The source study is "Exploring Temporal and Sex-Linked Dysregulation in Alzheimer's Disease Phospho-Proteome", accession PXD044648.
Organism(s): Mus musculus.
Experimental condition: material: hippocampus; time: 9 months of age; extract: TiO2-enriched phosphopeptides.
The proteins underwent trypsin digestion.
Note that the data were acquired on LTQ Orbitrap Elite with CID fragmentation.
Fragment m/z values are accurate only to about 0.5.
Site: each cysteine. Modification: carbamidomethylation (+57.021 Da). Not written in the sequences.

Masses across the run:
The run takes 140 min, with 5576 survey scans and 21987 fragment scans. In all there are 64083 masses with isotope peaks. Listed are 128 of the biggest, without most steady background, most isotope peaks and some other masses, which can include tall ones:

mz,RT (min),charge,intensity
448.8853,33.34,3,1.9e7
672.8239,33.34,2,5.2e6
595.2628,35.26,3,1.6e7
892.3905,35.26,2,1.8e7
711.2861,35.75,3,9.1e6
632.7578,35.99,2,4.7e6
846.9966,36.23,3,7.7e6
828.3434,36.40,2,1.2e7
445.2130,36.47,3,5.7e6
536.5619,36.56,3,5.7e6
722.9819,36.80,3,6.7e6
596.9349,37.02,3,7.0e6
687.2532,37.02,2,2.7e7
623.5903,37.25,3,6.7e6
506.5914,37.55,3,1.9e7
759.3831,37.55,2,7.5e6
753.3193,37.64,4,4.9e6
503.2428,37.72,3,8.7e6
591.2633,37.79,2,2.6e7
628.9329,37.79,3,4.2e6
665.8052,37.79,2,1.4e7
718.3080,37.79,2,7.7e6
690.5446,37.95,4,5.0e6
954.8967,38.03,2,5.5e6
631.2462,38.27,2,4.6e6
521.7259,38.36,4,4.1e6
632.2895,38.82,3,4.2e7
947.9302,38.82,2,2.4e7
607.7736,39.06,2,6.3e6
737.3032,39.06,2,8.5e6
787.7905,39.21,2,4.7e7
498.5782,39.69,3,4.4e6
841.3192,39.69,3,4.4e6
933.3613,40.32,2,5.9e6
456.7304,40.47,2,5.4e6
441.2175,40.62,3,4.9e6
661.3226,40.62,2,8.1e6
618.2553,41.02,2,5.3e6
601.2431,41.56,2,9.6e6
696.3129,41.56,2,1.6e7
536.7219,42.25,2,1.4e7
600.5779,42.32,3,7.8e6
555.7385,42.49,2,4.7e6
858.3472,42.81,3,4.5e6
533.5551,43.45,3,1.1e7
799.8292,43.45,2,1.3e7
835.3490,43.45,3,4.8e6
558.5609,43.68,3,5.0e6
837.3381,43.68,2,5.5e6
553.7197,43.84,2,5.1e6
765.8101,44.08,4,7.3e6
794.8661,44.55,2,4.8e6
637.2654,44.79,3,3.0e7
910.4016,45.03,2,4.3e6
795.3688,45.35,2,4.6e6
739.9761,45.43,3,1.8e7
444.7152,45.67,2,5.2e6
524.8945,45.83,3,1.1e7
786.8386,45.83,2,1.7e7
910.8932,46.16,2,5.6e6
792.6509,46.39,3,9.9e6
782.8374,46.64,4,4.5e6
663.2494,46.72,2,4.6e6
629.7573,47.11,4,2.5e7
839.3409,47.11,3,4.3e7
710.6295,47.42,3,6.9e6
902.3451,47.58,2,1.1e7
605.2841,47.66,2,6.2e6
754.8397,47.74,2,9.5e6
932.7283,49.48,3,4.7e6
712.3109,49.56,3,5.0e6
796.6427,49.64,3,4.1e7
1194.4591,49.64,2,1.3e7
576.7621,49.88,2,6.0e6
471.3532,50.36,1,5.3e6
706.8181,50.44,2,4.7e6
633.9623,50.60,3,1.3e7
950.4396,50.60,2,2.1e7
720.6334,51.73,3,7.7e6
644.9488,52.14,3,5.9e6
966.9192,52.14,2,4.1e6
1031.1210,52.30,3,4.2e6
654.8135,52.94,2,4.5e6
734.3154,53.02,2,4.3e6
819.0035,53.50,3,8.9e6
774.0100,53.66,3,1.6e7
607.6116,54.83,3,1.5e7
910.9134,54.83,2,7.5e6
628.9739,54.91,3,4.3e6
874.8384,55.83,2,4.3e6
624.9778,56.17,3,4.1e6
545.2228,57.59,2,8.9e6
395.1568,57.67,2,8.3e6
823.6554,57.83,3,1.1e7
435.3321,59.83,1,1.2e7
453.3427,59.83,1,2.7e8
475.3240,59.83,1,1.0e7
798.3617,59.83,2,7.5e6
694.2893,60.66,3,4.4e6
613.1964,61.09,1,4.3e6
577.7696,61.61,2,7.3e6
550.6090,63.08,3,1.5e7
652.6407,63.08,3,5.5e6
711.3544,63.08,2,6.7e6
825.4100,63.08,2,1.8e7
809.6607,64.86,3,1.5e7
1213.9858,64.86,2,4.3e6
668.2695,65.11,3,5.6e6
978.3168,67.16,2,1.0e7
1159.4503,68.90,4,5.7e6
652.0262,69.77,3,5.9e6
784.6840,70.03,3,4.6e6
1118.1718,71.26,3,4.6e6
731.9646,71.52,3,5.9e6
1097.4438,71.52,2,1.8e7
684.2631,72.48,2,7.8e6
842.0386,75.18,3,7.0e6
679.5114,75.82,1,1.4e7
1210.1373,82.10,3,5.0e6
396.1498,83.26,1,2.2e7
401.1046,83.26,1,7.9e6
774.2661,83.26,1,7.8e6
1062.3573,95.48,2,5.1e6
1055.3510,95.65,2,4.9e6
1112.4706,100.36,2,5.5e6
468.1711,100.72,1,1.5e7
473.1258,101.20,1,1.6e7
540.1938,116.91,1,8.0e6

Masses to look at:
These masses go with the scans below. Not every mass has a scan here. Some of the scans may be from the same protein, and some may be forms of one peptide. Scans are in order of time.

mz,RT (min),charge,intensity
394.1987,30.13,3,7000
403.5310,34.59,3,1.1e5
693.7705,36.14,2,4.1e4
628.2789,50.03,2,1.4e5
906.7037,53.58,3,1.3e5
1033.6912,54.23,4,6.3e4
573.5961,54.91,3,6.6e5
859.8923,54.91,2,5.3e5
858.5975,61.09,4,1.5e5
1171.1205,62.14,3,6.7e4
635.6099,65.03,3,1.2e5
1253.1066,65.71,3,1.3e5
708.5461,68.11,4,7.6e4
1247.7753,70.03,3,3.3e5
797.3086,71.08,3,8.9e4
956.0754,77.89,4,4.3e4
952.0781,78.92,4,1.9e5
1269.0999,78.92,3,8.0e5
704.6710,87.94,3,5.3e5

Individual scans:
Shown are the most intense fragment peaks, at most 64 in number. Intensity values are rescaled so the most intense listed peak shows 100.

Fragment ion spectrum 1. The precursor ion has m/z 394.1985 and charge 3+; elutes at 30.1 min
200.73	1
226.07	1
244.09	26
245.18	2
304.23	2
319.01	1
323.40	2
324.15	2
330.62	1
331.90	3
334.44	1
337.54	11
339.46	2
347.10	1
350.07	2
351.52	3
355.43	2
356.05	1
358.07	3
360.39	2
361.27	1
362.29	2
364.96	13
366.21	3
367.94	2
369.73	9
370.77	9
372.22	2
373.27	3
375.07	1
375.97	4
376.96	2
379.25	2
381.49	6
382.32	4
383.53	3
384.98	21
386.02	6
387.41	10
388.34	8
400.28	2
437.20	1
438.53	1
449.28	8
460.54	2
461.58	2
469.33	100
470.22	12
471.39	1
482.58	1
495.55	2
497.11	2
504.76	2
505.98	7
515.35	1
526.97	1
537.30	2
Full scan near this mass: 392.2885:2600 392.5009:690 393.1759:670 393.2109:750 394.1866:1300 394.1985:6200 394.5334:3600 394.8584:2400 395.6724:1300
Top hit: RSRSTT(ph)PAPK (0.25) / RS(ph)RSTTPAPK (0.20) / RSRS(ph)TTPAPK (0.10) / RSRST(ph)TPAPK (0.05)
The doubt is over which residue is modified.
Assigned peaks for the first candidate:
y2 or b2 244.09
b7-98(2+) or b6(2+) 384.98
y8(2+) or b8(2+) 469.33

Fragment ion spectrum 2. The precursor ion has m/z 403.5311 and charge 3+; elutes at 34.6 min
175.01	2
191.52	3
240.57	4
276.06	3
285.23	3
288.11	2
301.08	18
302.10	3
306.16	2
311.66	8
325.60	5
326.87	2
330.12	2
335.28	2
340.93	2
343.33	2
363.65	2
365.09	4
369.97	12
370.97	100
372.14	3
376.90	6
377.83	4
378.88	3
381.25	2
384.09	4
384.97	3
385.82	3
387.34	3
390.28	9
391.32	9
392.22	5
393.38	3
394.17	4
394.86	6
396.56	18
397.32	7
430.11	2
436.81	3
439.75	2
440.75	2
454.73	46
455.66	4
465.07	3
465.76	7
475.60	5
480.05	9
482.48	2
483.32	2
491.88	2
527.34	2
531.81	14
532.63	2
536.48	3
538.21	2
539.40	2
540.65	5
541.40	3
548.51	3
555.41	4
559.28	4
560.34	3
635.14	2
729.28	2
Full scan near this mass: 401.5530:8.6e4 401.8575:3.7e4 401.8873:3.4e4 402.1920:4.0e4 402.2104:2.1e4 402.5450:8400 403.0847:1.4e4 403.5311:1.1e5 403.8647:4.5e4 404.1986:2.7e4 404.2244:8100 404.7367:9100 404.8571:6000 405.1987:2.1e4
Top hit: RRS(ph)GLEEPGK (0.95)
Assigned peaks:
a2 285.23
y3 301.08
precursor-98(3+) 370.97
b6(2+) 390.28
b7(2+) 454.73
b3 480.05
b9(2+) 531.81
y5 559.28

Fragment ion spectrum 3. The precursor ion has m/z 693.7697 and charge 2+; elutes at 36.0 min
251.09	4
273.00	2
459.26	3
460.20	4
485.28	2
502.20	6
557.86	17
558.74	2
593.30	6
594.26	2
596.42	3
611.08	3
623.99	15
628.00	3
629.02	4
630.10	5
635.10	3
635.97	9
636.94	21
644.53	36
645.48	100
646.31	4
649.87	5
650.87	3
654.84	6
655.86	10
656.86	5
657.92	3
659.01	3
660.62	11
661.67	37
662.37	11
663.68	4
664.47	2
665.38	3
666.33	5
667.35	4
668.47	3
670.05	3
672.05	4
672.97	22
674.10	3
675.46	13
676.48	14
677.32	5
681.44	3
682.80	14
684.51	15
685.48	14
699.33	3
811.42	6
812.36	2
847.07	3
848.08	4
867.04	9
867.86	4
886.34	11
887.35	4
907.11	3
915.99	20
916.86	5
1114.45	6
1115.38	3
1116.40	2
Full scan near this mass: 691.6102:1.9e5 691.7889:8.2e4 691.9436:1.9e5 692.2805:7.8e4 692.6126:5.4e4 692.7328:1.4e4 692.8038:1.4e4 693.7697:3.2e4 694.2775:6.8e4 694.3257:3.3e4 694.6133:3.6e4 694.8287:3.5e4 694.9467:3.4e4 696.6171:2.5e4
Top hit: NSAPASM(ox)S(ph)PDGTR (0.45)
Assigned peaks:
b3 273.00
y10(2+) 557.86
y12(2+) 636.94
precursor-98(2+) 644.53
b7 675.46

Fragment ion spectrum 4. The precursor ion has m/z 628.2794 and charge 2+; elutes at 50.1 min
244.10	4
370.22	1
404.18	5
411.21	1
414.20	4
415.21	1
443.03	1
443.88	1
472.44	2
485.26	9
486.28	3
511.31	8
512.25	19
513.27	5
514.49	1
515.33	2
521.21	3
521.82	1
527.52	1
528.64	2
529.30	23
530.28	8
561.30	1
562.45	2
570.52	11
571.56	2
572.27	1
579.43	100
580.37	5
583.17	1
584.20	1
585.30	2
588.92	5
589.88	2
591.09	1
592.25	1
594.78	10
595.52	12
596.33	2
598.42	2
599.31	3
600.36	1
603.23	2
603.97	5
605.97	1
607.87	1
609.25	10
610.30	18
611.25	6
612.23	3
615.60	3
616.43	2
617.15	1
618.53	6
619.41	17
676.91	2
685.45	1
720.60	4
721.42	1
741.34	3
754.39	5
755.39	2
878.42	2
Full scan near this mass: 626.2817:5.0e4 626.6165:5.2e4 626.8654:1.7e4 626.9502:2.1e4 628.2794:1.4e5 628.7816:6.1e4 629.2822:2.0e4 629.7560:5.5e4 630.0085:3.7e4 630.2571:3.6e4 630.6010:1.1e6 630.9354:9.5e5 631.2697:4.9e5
Top hit: not identified

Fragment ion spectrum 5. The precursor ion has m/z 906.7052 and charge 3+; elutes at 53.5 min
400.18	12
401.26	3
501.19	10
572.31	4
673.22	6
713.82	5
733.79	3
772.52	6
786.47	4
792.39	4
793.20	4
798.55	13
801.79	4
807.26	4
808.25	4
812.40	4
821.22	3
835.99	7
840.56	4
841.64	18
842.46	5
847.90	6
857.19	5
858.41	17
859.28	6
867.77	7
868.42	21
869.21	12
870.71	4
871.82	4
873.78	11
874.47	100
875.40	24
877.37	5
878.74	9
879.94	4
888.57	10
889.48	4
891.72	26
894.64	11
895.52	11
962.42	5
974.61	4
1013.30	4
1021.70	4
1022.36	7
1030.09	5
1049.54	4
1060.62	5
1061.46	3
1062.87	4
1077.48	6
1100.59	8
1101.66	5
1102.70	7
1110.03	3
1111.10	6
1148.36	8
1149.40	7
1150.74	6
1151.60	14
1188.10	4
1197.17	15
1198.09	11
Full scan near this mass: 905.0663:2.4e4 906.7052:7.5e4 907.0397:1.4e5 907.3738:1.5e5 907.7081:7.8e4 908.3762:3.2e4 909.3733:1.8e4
Top hit: S(ph)GT(ph)PPRPGSVTNMQADECTATPQR (0.30) / SGT(ph)PPRPGS(ph)VTNMQADECTATPQR (0.25) / SGT(ph)PPRPGSVT(ph)NMQADECTATPQR (0.10) / S(ph)GTPPRPGS(ph)VTNMQADECTATPQR (0.10)
The doubt is over which residue is modified.
Assigned peaks for the first candidate:
y3 400.18
y3 M+1 401.26
y4 501.19
y5 572.31
b15-98(2+) 772.52
b15(2+) 821.22
precursor-98(3+) 874.47
b16(2+) 878.74
b17-98(2+) 894.64
y8 962.42
y9 1077.48
b21-98(2+) 1111.10
y10 1148.36
b11 1197.17
b11 M+1 1198.09

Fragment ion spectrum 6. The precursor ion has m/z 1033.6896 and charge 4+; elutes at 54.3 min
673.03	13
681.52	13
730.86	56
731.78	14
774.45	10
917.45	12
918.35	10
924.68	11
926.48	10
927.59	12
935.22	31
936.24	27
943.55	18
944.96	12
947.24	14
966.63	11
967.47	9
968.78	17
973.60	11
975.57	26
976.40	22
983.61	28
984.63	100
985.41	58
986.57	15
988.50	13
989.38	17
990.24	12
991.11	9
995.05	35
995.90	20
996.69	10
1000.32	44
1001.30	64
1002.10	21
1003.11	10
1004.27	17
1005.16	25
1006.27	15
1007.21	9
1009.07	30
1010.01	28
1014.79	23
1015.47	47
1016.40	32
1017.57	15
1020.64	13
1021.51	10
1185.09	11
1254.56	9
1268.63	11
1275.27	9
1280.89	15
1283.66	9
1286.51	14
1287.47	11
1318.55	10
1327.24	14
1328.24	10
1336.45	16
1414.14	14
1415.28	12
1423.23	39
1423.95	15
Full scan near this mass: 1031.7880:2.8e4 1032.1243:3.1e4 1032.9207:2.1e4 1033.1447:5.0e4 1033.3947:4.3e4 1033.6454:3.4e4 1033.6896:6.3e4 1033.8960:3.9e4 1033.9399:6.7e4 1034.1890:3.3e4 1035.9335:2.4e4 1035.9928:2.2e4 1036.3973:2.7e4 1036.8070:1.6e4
Top hit: NIQQDNSEAGTQPQVQTDGQQTSQSPPS(ph)PELTSEES(ph)K as its M+1 isotope (0.15) / NIQQDNSEAGTQPQVQTDGQQTSQSPPS(ph)PELTS(ph)EESK as its M+1 isotope (0.15) / NIQQDNSEAGTQPQVQTDGQQTSQS(ph)PPSPELTSEES(ph)K as its M+1 isotope (0.05) / NIQQDNSEAGTQPQVQTDGQQTSQSPPS(ph)PELT(ph)SEESK as its M+1 isotope (0.05)
The doubt is over which residue is modified.
Assigned peaks for the first candidate:
y12(2+) 730.86
y13(2+) 774.45
b9 1000.32
precursor-98(4+) 1009.07
b22(2+) 1185.09
b12-18 1268.63
b12 1286.51
b12 M+1 1287.47
y25(2+) 1423.23

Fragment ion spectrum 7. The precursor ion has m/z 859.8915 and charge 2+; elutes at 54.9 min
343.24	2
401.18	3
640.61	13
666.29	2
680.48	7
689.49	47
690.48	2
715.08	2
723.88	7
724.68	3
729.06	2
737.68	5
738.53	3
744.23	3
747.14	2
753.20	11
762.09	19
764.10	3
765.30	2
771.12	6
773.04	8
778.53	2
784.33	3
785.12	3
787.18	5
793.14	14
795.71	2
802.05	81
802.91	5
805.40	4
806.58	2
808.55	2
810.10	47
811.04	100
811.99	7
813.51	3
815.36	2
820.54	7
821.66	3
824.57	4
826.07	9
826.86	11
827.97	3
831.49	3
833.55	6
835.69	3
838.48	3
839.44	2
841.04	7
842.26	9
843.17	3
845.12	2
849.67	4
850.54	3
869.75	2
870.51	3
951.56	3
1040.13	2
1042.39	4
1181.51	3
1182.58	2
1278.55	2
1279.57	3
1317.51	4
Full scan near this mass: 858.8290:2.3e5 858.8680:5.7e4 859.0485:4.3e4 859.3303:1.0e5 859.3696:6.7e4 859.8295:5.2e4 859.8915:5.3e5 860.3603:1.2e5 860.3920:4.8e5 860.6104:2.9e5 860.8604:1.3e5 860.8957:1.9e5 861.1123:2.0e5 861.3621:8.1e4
Top hit: SSS(ph)PVTELTARS(ph)PVK (0.95)
Assigned peaks:
y3 343.24
y12-98(2+) or y11(2+) 640.61
y5 666.29
y12(2+) 689.49
y13(2+) 773.04
precursor-98(2+) 811.04
y7-18 820.54
y7-18 M+1 821.66
y7 838.48
y7 M+1 839.44
y8 951.56
b12-98 1278.55

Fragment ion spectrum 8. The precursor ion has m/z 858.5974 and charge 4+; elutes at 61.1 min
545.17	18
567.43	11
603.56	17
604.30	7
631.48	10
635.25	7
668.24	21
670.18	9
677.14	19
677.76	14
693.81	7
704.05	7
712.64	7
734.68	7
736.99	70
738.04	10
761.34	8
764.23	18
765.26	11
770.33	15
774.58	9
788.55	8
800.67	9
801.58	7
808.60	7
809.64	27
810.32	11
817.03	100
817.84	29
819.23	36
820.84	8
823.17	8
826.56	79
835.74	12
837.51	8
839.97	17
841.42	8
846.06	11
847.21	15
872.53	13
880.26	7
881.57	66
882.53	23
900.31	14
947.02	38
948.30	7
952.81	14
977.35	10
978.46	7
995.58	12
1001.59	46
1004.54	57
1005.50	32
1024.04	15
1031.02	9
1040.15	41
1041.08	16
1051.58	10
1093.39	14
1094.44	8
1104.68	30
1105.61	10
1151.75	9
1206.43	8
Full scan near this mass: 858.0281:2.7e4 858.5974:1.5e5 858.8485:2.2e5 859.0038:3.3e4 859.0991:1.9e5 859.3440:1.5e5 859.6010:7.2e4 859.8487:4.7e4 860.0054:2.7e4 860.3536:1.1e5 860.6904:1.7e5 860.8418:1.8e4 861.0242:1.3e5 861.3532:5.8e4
Top hit: VPT(ph)EEEDGSSLEADMECPNQRPTESSDVDK (0.40) / VPTEEEDGS(ph)SLEADMECPNQRPTESSDVDK (0.35) / VPTEEEDGSS(ph)LEADMECPNQRPTESSDVDK (0.15)
The doubt is over which residue is modified.
Assigned peaks for the first candidate:
y10(2+) 567.43
y17(3+) 670.18
y18(3+) 693.81
y19(3+) or y13(2+) 736.99
y20(3+) 774.58
y14(2+) 817.03
b15(2+) 835.74
y15(2+) 881.57
b16(2+) 900.31
y16(2+) 947.02
y9 977.35
y9 M+1 978.46
y17(2+) 1004.54
y18(2+) 1040.15
b10-18 1093.39
b10-18 M+1 1094.44
y19(2+) 1104.68
b11-18 1206.43

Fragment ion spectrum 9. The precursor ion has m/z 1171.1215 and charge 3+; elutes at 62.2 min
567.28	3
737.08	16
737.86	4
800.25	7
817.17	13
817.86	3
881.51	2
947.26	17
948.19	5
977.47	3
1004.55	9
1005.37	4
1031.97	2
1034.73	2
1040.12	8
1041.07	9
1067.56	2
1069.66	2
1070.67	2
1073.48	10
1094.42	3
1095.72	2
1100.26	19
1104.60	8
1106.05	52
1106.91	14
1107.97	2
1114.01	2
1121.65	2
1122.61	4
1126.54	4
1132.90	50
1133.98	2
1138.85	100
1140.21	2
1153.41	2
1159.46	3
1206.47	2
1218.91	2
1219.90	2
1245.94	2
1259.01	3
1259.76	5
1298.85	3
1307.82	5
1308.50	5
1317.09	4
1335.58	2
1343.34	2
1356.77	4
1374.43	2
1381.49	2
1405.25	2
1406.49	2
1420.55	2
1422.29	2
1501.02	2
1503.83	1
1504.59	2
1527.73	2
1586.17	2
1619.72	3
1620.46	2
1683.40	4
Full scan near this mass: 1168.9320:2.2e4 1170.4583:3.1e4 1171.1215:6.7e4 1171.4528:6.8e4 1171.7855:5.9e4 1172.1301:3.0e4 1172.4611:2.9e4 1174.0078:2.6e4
Top hit: VPTEEEDGS(ph)S(ph)LEADMECPNQRPTESSDVDK (0.75) / VPT(ph)EEEDGSS(ph)LEADMECPNQRPTESSDVDK (0.10)
The doubt is over which residue is modified.
Assigned peaks for the first candidate:
y10(2+) 567.28
y13(2+) or y19(3+) 737.08
b7 800.25
y14(2+) 817.17
y15(2+) 881.51
y16(2+) 947.26
y9 977.47
y17(2+) 1004.55
y18(2+) 1040.12
y28-98(3+) 1073.48
y19(2+) 1104.60
y28(3+) 1106.05
precursor-98(3+) 1138.85
b11-98 1206.47
b21-98(2+) 1218.91
b21-18(2+) 1259.01
b12-98 1335.58
y23(2+) 1356.77
b13 1504.59
b14 1619.72
b29(2+) 1683.40

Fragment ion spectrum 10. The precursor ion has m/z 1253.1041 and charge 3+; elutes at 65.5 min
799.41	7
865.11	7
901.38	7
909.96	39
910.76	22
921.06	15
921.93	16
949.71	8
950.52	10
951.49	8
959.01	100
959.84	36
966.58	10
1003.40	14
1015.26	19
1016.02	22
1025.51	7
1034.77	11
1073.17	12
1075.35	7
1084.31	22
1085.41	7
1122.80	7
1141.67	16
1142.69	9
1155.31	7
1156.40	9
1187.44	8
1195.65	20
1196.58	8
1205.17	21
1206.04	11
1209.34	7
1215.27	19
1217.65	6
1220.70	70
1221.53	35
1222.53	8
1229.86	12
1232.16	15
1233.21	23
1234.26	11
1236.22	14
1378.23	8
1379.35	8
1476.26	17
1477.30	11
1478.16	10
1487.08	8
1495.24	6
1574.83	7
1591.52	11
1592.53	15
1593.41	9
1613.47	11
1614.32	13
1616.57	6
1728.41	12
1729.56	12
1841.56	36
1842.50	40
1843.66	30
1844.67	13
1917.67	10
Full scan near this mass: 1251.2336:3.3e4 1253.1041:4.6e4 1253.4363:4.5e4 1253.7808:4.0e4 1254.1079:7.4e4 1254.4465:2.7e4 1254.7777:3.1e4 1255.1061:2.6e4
Top hit: FSEM(ox)M(ox)DHMGGDEDVDLPEVDGADDDSQDS(ph)DDEK (0.35) / FSEM(ox)M(ox)DHMGGDEDVDLPEVDGADDDS(ph)QDSDDEK (0.25) / FSEM(ox)MDHM(ox)GGDEDVDLPEVDGADDDS(ph)QDSDDEK (0.15) / FSEMM(ox)DHM(ox)GGDEDVDLPEVDGADDDS(ph)QDSDDEK (0.15)
The doubt is over which residue is modified.
Assigned peaks for the first candidate:
y16-18(2+) 901.38
b16(2+) 921.06
y17-18(2+) 949.71
y17(2+) 959.01
y18-98(2+) 966.58
y8 1003.40
y18(2+) 1015.26
b18-18(2+) 1025.51
b18(2+) 1034.77
y19(2+) or y20-98(2+) 1073.17
b19(2+) 1084.31
y20(2+) 1122.80
b20(2+) 1141.67
b10 1155.31
b22(2+) 1205.17
y10-18 1215.27
precursor-98(3+) 1220.70
y10 1233.21
y10 M+1 1234.26
y13 1476.26
y13 M+1 1477.30
y29-98(2+) 1574.83
y14 1591.52
y15-98 1592.53
y15-98 M+1 1593.41
b14 1613.47
b14 M+1 1614.32
b15 1728.41
b15 M+1 1729.56
b16 1841.56
b16 M+1 1842.50

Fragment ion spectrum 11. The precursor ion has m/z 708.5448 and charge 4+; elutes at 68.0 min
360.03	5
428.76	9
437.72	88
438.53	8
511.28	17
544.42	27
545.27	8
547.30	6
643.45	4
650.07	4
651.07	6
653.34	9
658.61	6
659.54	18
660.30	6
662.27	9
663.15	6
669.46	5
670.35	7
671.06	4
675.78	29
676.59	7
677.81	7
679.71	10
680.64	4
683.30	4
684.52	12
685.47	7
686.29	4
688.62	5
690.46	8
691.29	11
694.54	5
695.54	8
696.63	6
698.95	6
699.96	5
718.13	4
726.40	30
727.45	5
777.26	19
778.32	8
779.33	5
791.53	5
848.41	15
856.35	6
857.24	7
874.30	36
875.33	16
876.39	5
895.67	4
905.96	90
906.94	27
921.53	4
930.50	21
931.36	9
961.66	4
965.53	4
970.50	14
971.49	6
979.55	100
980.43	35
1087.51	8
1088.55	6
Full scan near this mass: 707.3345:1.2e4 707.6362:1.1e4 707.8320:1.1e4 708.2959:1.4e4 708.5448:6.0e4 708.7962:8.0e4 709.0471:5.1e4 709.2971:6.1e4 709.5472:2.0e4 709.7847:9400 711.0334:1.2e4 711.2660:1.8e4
Top hit: MGQAGS(ph)TISN(deam)SHAQPFDFPDDSQNAK (0.50) / MGQAGS(ph)TISNSHAQ(deam)PFDFPDDSQNAK (0.30) / MGQ(deam)AGS(ph)TISNSHAQPFDFPDDSQNAK (0.10)
Assigned peaks for the first candidate:
y8(2+) 437.72
y9(2+) 511.28
y5 547.30
b13-18(2+) 653.34
y6 662.27
b14(2+) 726.40
y7 777.26
y7 M+1 778.32
b16(2+) 848.41
y8-18 856.35
y8 874.30
y8 M+1 875.33
b17(2+) 905.96
b18-98(2+) or b10-98 930.50
b18-18(2+) 970.50
b18(2+) 979.55

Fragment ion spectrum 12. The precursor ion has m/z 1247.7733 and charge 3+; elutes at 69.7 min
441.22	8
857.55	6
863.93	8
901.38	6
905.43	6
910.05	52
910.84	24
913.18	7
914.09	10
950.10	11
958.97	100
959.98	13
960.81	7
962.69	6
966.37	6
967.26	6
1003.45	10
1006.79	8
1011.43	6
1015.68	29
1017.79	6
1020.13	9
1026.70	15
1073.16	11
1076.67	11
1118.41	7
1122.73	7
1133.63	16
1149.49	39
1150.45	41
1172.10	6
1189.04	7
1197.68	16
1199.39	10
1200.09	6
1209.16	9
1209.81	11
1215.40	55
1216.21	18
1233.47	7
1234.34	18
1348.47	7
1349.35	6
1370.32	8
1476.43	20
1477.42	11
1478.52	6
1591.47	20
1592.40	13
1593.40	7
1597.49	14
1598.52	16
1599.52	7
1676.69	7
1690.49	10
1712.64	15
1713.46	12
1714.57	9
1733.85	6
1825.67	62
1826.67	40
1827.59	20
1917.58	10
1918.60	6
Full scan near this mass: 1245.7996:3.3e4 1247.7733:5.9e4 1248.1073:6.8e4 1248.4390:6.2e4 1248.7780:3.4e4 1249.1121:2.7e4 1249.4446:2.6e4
Top hit: FSEMMDHM(ox)GGDEDVDLPEVDGADDDSQDS(ph)DDEK (0.40) / FSEM(ox)MDHMGGDEDVDLPEVDGADDDS(ph)QDSDDEK (0.15) / FSEMMDHM(ox)GGDEDVDLPEVDGADDDS(ph)QDSDDEK (0.15) / FSEMM(ox)DHMGGDEDVDLPEVDGADDDS(ph)QDSDDEK (0.15)
The doubt is over which residue is modified.
Assigned peaks for the first candidate:
y16-18(2+) 901.38
y8-98 905.43
y17-98(2+) or y16(2+) 910.05
b16(2+) 913.18
y17(2+) 958.97
y18-98(2+) 966.37
y8 1003.45
y18(2+) 1015.68
b18(2+) 1026.70
y19(2+) 1073.16
y9 1118.41
y20(2+) 1122.73
b20(2+) 1133.63
b22(2+) 1197.68
precursor-98(3+) 1215.40
y10 1233.47
y11 1348.47
y11 M+1 1349.35
b25(2+) 1370.32
y13 1476.43
y13 M+1 1477.42
y14 1591.47
y14 M+1 1592.40
b14 1597.49
b14 M+1 1598.52
y15 1690.49
b15 1712.64
b15 M+1 1713.46
b31(2+) 1733.85
b16 1825.67
b16 M+1 1826.67

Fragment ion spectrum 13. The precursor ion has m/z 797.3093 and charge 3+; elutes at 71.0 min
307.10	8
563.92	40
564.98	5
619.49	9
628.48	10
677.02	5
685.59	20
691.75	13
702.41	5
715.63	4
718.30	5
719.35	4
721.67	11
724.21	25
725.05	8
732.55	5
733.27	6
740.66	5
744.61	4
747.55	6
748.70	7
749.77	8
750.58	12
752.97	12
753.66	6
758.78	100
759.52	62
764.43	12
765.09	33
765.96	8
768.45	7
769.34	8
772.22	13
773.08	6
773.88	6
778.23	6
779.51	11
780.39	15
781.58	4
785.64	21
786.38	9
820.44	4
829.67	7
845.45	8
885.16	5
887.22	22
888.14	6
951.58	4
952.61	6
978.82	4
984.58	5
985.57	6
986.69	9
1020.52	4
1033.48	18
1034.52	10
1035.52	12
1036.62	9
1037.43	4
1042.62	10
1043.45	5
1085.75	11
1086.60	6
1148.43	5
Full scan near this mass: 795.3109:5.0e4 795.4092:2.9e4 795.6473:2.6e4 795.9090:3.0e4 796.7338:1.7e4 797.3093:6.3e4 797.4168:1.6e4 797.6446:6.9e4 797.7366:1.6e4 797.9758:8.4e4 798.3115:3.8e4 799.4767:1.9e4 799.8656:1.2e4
Top hit: GYTS(ph)EDDTWEPEVHLEDCK (0.75) / GYT(ph)SEDDTWEPEVHLEDCK (0.20)
The doubt is over which residue is modified.
Assigned peaks for the first candidate:
y2 307.10
y9(2+) 563.92
y10-18(2+) 619.49
y10(2+) 628.48
y11(2+) 721.67
y17(3+) 724.21
b6 733.27
precursor-98(3+) 765.09
y12(2+) 772.22
b13-18(2+) 786.38
y14(2+) 887.22
y15(2+) 951.58
b17-18(2+) 1033.48
b17(2+) 1042.62
y17(2+) 1085.75

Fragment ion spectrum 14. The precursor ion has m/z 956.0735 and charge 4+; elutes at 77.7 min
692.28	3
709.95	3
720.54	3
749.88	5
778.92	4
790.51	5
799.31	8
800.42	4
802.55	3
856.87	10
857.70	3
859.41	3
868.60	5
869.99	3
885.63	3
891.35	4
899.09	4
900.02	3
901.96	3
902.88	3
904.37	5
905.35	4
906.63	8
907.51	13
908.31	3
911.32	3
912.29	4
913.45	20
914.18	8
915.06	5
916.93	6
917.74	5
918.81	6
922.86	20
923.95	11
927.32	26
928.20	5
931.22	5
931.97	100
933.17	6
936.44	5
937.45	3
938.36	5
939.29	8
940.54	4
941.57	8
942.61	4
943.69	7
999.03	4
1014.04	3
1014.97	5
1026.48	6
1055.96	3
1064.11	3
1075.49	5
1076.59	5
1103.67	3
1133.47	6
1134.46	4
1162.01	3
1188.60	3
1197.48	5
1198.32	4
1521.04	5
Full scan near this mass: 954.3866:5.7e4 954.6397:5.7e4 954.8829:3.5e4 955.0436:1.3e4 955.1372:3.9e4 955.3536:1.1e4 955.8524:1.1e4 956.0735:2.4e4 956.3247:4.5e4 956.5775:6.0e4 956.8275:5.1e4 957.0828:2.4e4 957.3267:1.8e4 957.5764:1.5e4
Top hit: FSEM(ox)MDHMGGDEDVDLPEVDGADDDS(ph)QDS(ph)DDEK (0.30) / FSEMM(ox)DHMGGDEDVDLPEVDGADDDS(ph)QDS(ph)DDEK (0.30) / FSEMMDHM(ox)GGDEDVDLPEVDGADDDS(ph)QDS(ph)DDEK (0.30)
The doubt is over which residue is modified.
Assigned peaks for the first candidate:
b14(2+) 799.31
b15(2+) 856.87
b16(2+) 913.45
precursor-98(4+) 931.97
b20(2+) 1133.47
b22(2+) 1197.48

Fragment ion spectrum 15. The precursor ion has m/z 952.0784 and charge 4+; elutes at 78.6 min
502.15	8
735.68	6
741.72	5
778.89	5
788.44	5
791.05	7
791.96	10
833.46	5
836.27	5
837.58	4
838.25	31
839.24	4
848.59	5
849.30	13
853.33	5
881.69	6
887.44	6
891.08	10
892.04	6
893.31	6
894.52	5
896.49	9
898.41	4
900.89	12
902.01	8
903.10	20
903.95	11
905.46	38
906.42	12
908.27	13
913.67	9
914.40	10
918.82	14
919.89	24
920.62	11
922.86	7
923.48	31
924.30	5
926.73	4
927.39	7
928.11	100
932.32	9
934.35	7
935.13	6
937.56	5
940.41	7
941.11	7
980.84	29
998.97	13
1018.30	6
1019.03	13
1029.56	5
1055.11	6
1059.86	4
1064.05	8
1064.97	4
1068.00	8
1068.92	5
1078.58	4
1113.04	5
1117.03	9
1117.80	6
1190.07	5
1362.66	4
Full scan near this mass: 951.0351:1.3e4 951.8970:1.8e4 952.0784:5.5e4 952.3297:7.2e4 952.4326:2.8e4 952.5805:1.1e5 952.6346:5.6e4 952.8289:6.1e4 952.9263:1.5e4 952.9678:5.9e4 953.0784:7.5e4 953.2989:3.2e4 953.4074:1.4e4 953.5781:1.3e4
Top hit: FSEMMDHMGGDEDVDLPEVDGADDDS(ph)QDS(ph)DDEK (0.90)
Assigned peaks:
b16-18(2+) 896.49
b16(2+) 905.46
y17(2+) 998.97
y19-98(2+) 1064.05
b19(2+) 1068.00
y19(2+) 1113.04

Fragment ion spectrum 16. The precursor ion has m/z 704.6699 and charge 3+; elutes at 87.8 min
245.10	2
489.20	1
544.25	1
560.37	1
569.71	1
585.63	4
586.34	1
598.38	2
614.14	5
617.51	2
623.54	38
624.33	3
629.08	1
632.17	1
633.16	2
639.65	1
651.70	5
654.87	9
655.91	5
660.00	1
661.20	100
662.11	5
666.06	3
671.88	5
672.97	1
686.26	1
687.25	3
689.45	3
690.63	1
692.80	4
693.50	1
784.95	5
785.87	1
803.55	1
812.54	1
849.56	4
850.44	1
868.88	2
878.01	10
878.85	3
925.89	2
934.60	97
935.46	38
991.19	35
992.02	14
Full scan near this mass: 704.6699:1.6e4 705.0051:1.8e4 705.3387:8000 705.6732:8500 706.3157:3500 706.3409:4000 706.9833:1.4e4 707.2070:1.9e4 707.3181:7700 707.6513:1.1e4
Top hit: S(ph)RRESPESEGPIYEGLIL (0.65) / SRRES(ph)PESEGPIYEGLIL (0.15) / SRRESPES(ph)EGPIYEGLIL (0.05)
The doubt is over which residue is modified.
Assigned peaks for the first candidate:
y2 245.10
b16(3+) 623.54
b17(3+) 661.20
y6-18 689.45
y6-18 M+1 690.63
b13(2+) 784.95
b14(2+) 849.56
b15(2+) 878.01
b16(2+) 934.60
b17(2+) 991.19

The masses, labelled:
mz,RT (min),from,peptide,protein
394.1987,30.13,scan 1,RSRSTT(ph)PAPK (only a guess),"Srrm2, if the peptide is right"
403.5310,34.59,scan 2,RRS(ph)GLEEPGK,Ppfia3
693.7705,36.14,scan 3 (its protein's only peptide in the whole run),NSAPASM(ox)S(ph)PDGTR (only a guess),"Dock4, if the peptide is right (rests on one peptide)"
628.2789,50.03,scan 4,no label,-
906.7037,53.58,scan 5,S(ph)GT(ph)PPRPGSVTNMQADECTATPQR (only a guess),"Srrm2, if the peptide is right"
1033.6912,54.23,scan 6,NIQQDNSEAGTQPQVQTDGQQTSQSPPS(ph)PELTSEES(ph)K as its M+1 isotope (only a guess),"Hsph1, if the peptide is right"
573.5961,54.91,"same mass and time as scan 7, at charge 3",SSS(ph)PVTELTARS(ph)PVK,Srrm2
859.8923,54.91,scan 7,SSS(ph)PVTELTARS(ph)PVK,Srrm2
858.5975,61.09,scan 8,VPT(ph)EEEDGSSLEADMECPNQRPTESSDVDK (site uncertain),Hsph1
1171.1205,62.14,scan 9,VPTEEEDGS(ph)S(ph)LEADMECPNQRPTESSDVDK (site uncertain),Hsph1
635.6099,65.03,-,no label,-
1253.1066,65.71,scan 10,FSEM(ox)M(ox)DHMGGDEDVDLPEVDGADDDSQDS(ph)DDEK (site uncertain),Ptges3
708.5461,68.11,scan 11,MGQAGS(ph)TISN(deam)SHAQPFDFPDDSQNAK (uncertain),Gja1
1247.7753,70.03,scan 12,FSEMMDHM(ox)GGDEDVDLPEVDGADDDSQDS(ph)DDEK (site uncertain),Ptges3
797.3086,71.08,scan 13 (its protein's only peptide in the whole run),GYTS(ph)EDDTWEPEVHLEDCK (site uncertain),Mphosph8 (rests on one peptide)
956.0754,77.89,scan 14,FSEM(ox)MDHMGGDEDVDLPEVDGADDDS(ph)QDS(ph)DDEK (site uncertain),Ptges3
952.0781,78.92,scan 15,FSEMMDHMGGDEDVDLPEVDGADDDS(ph)QDS(ph)DDEK,Ptges3
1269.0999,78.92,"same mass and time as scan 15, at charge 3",FSEMMDHMGGDEDVDLPEVDGADDDS(ph)QDS(ph)DDEK,Ptges3
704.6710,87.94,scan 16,S(ph)RRESPESEGPIYEGLIL (site uncertain),Vps35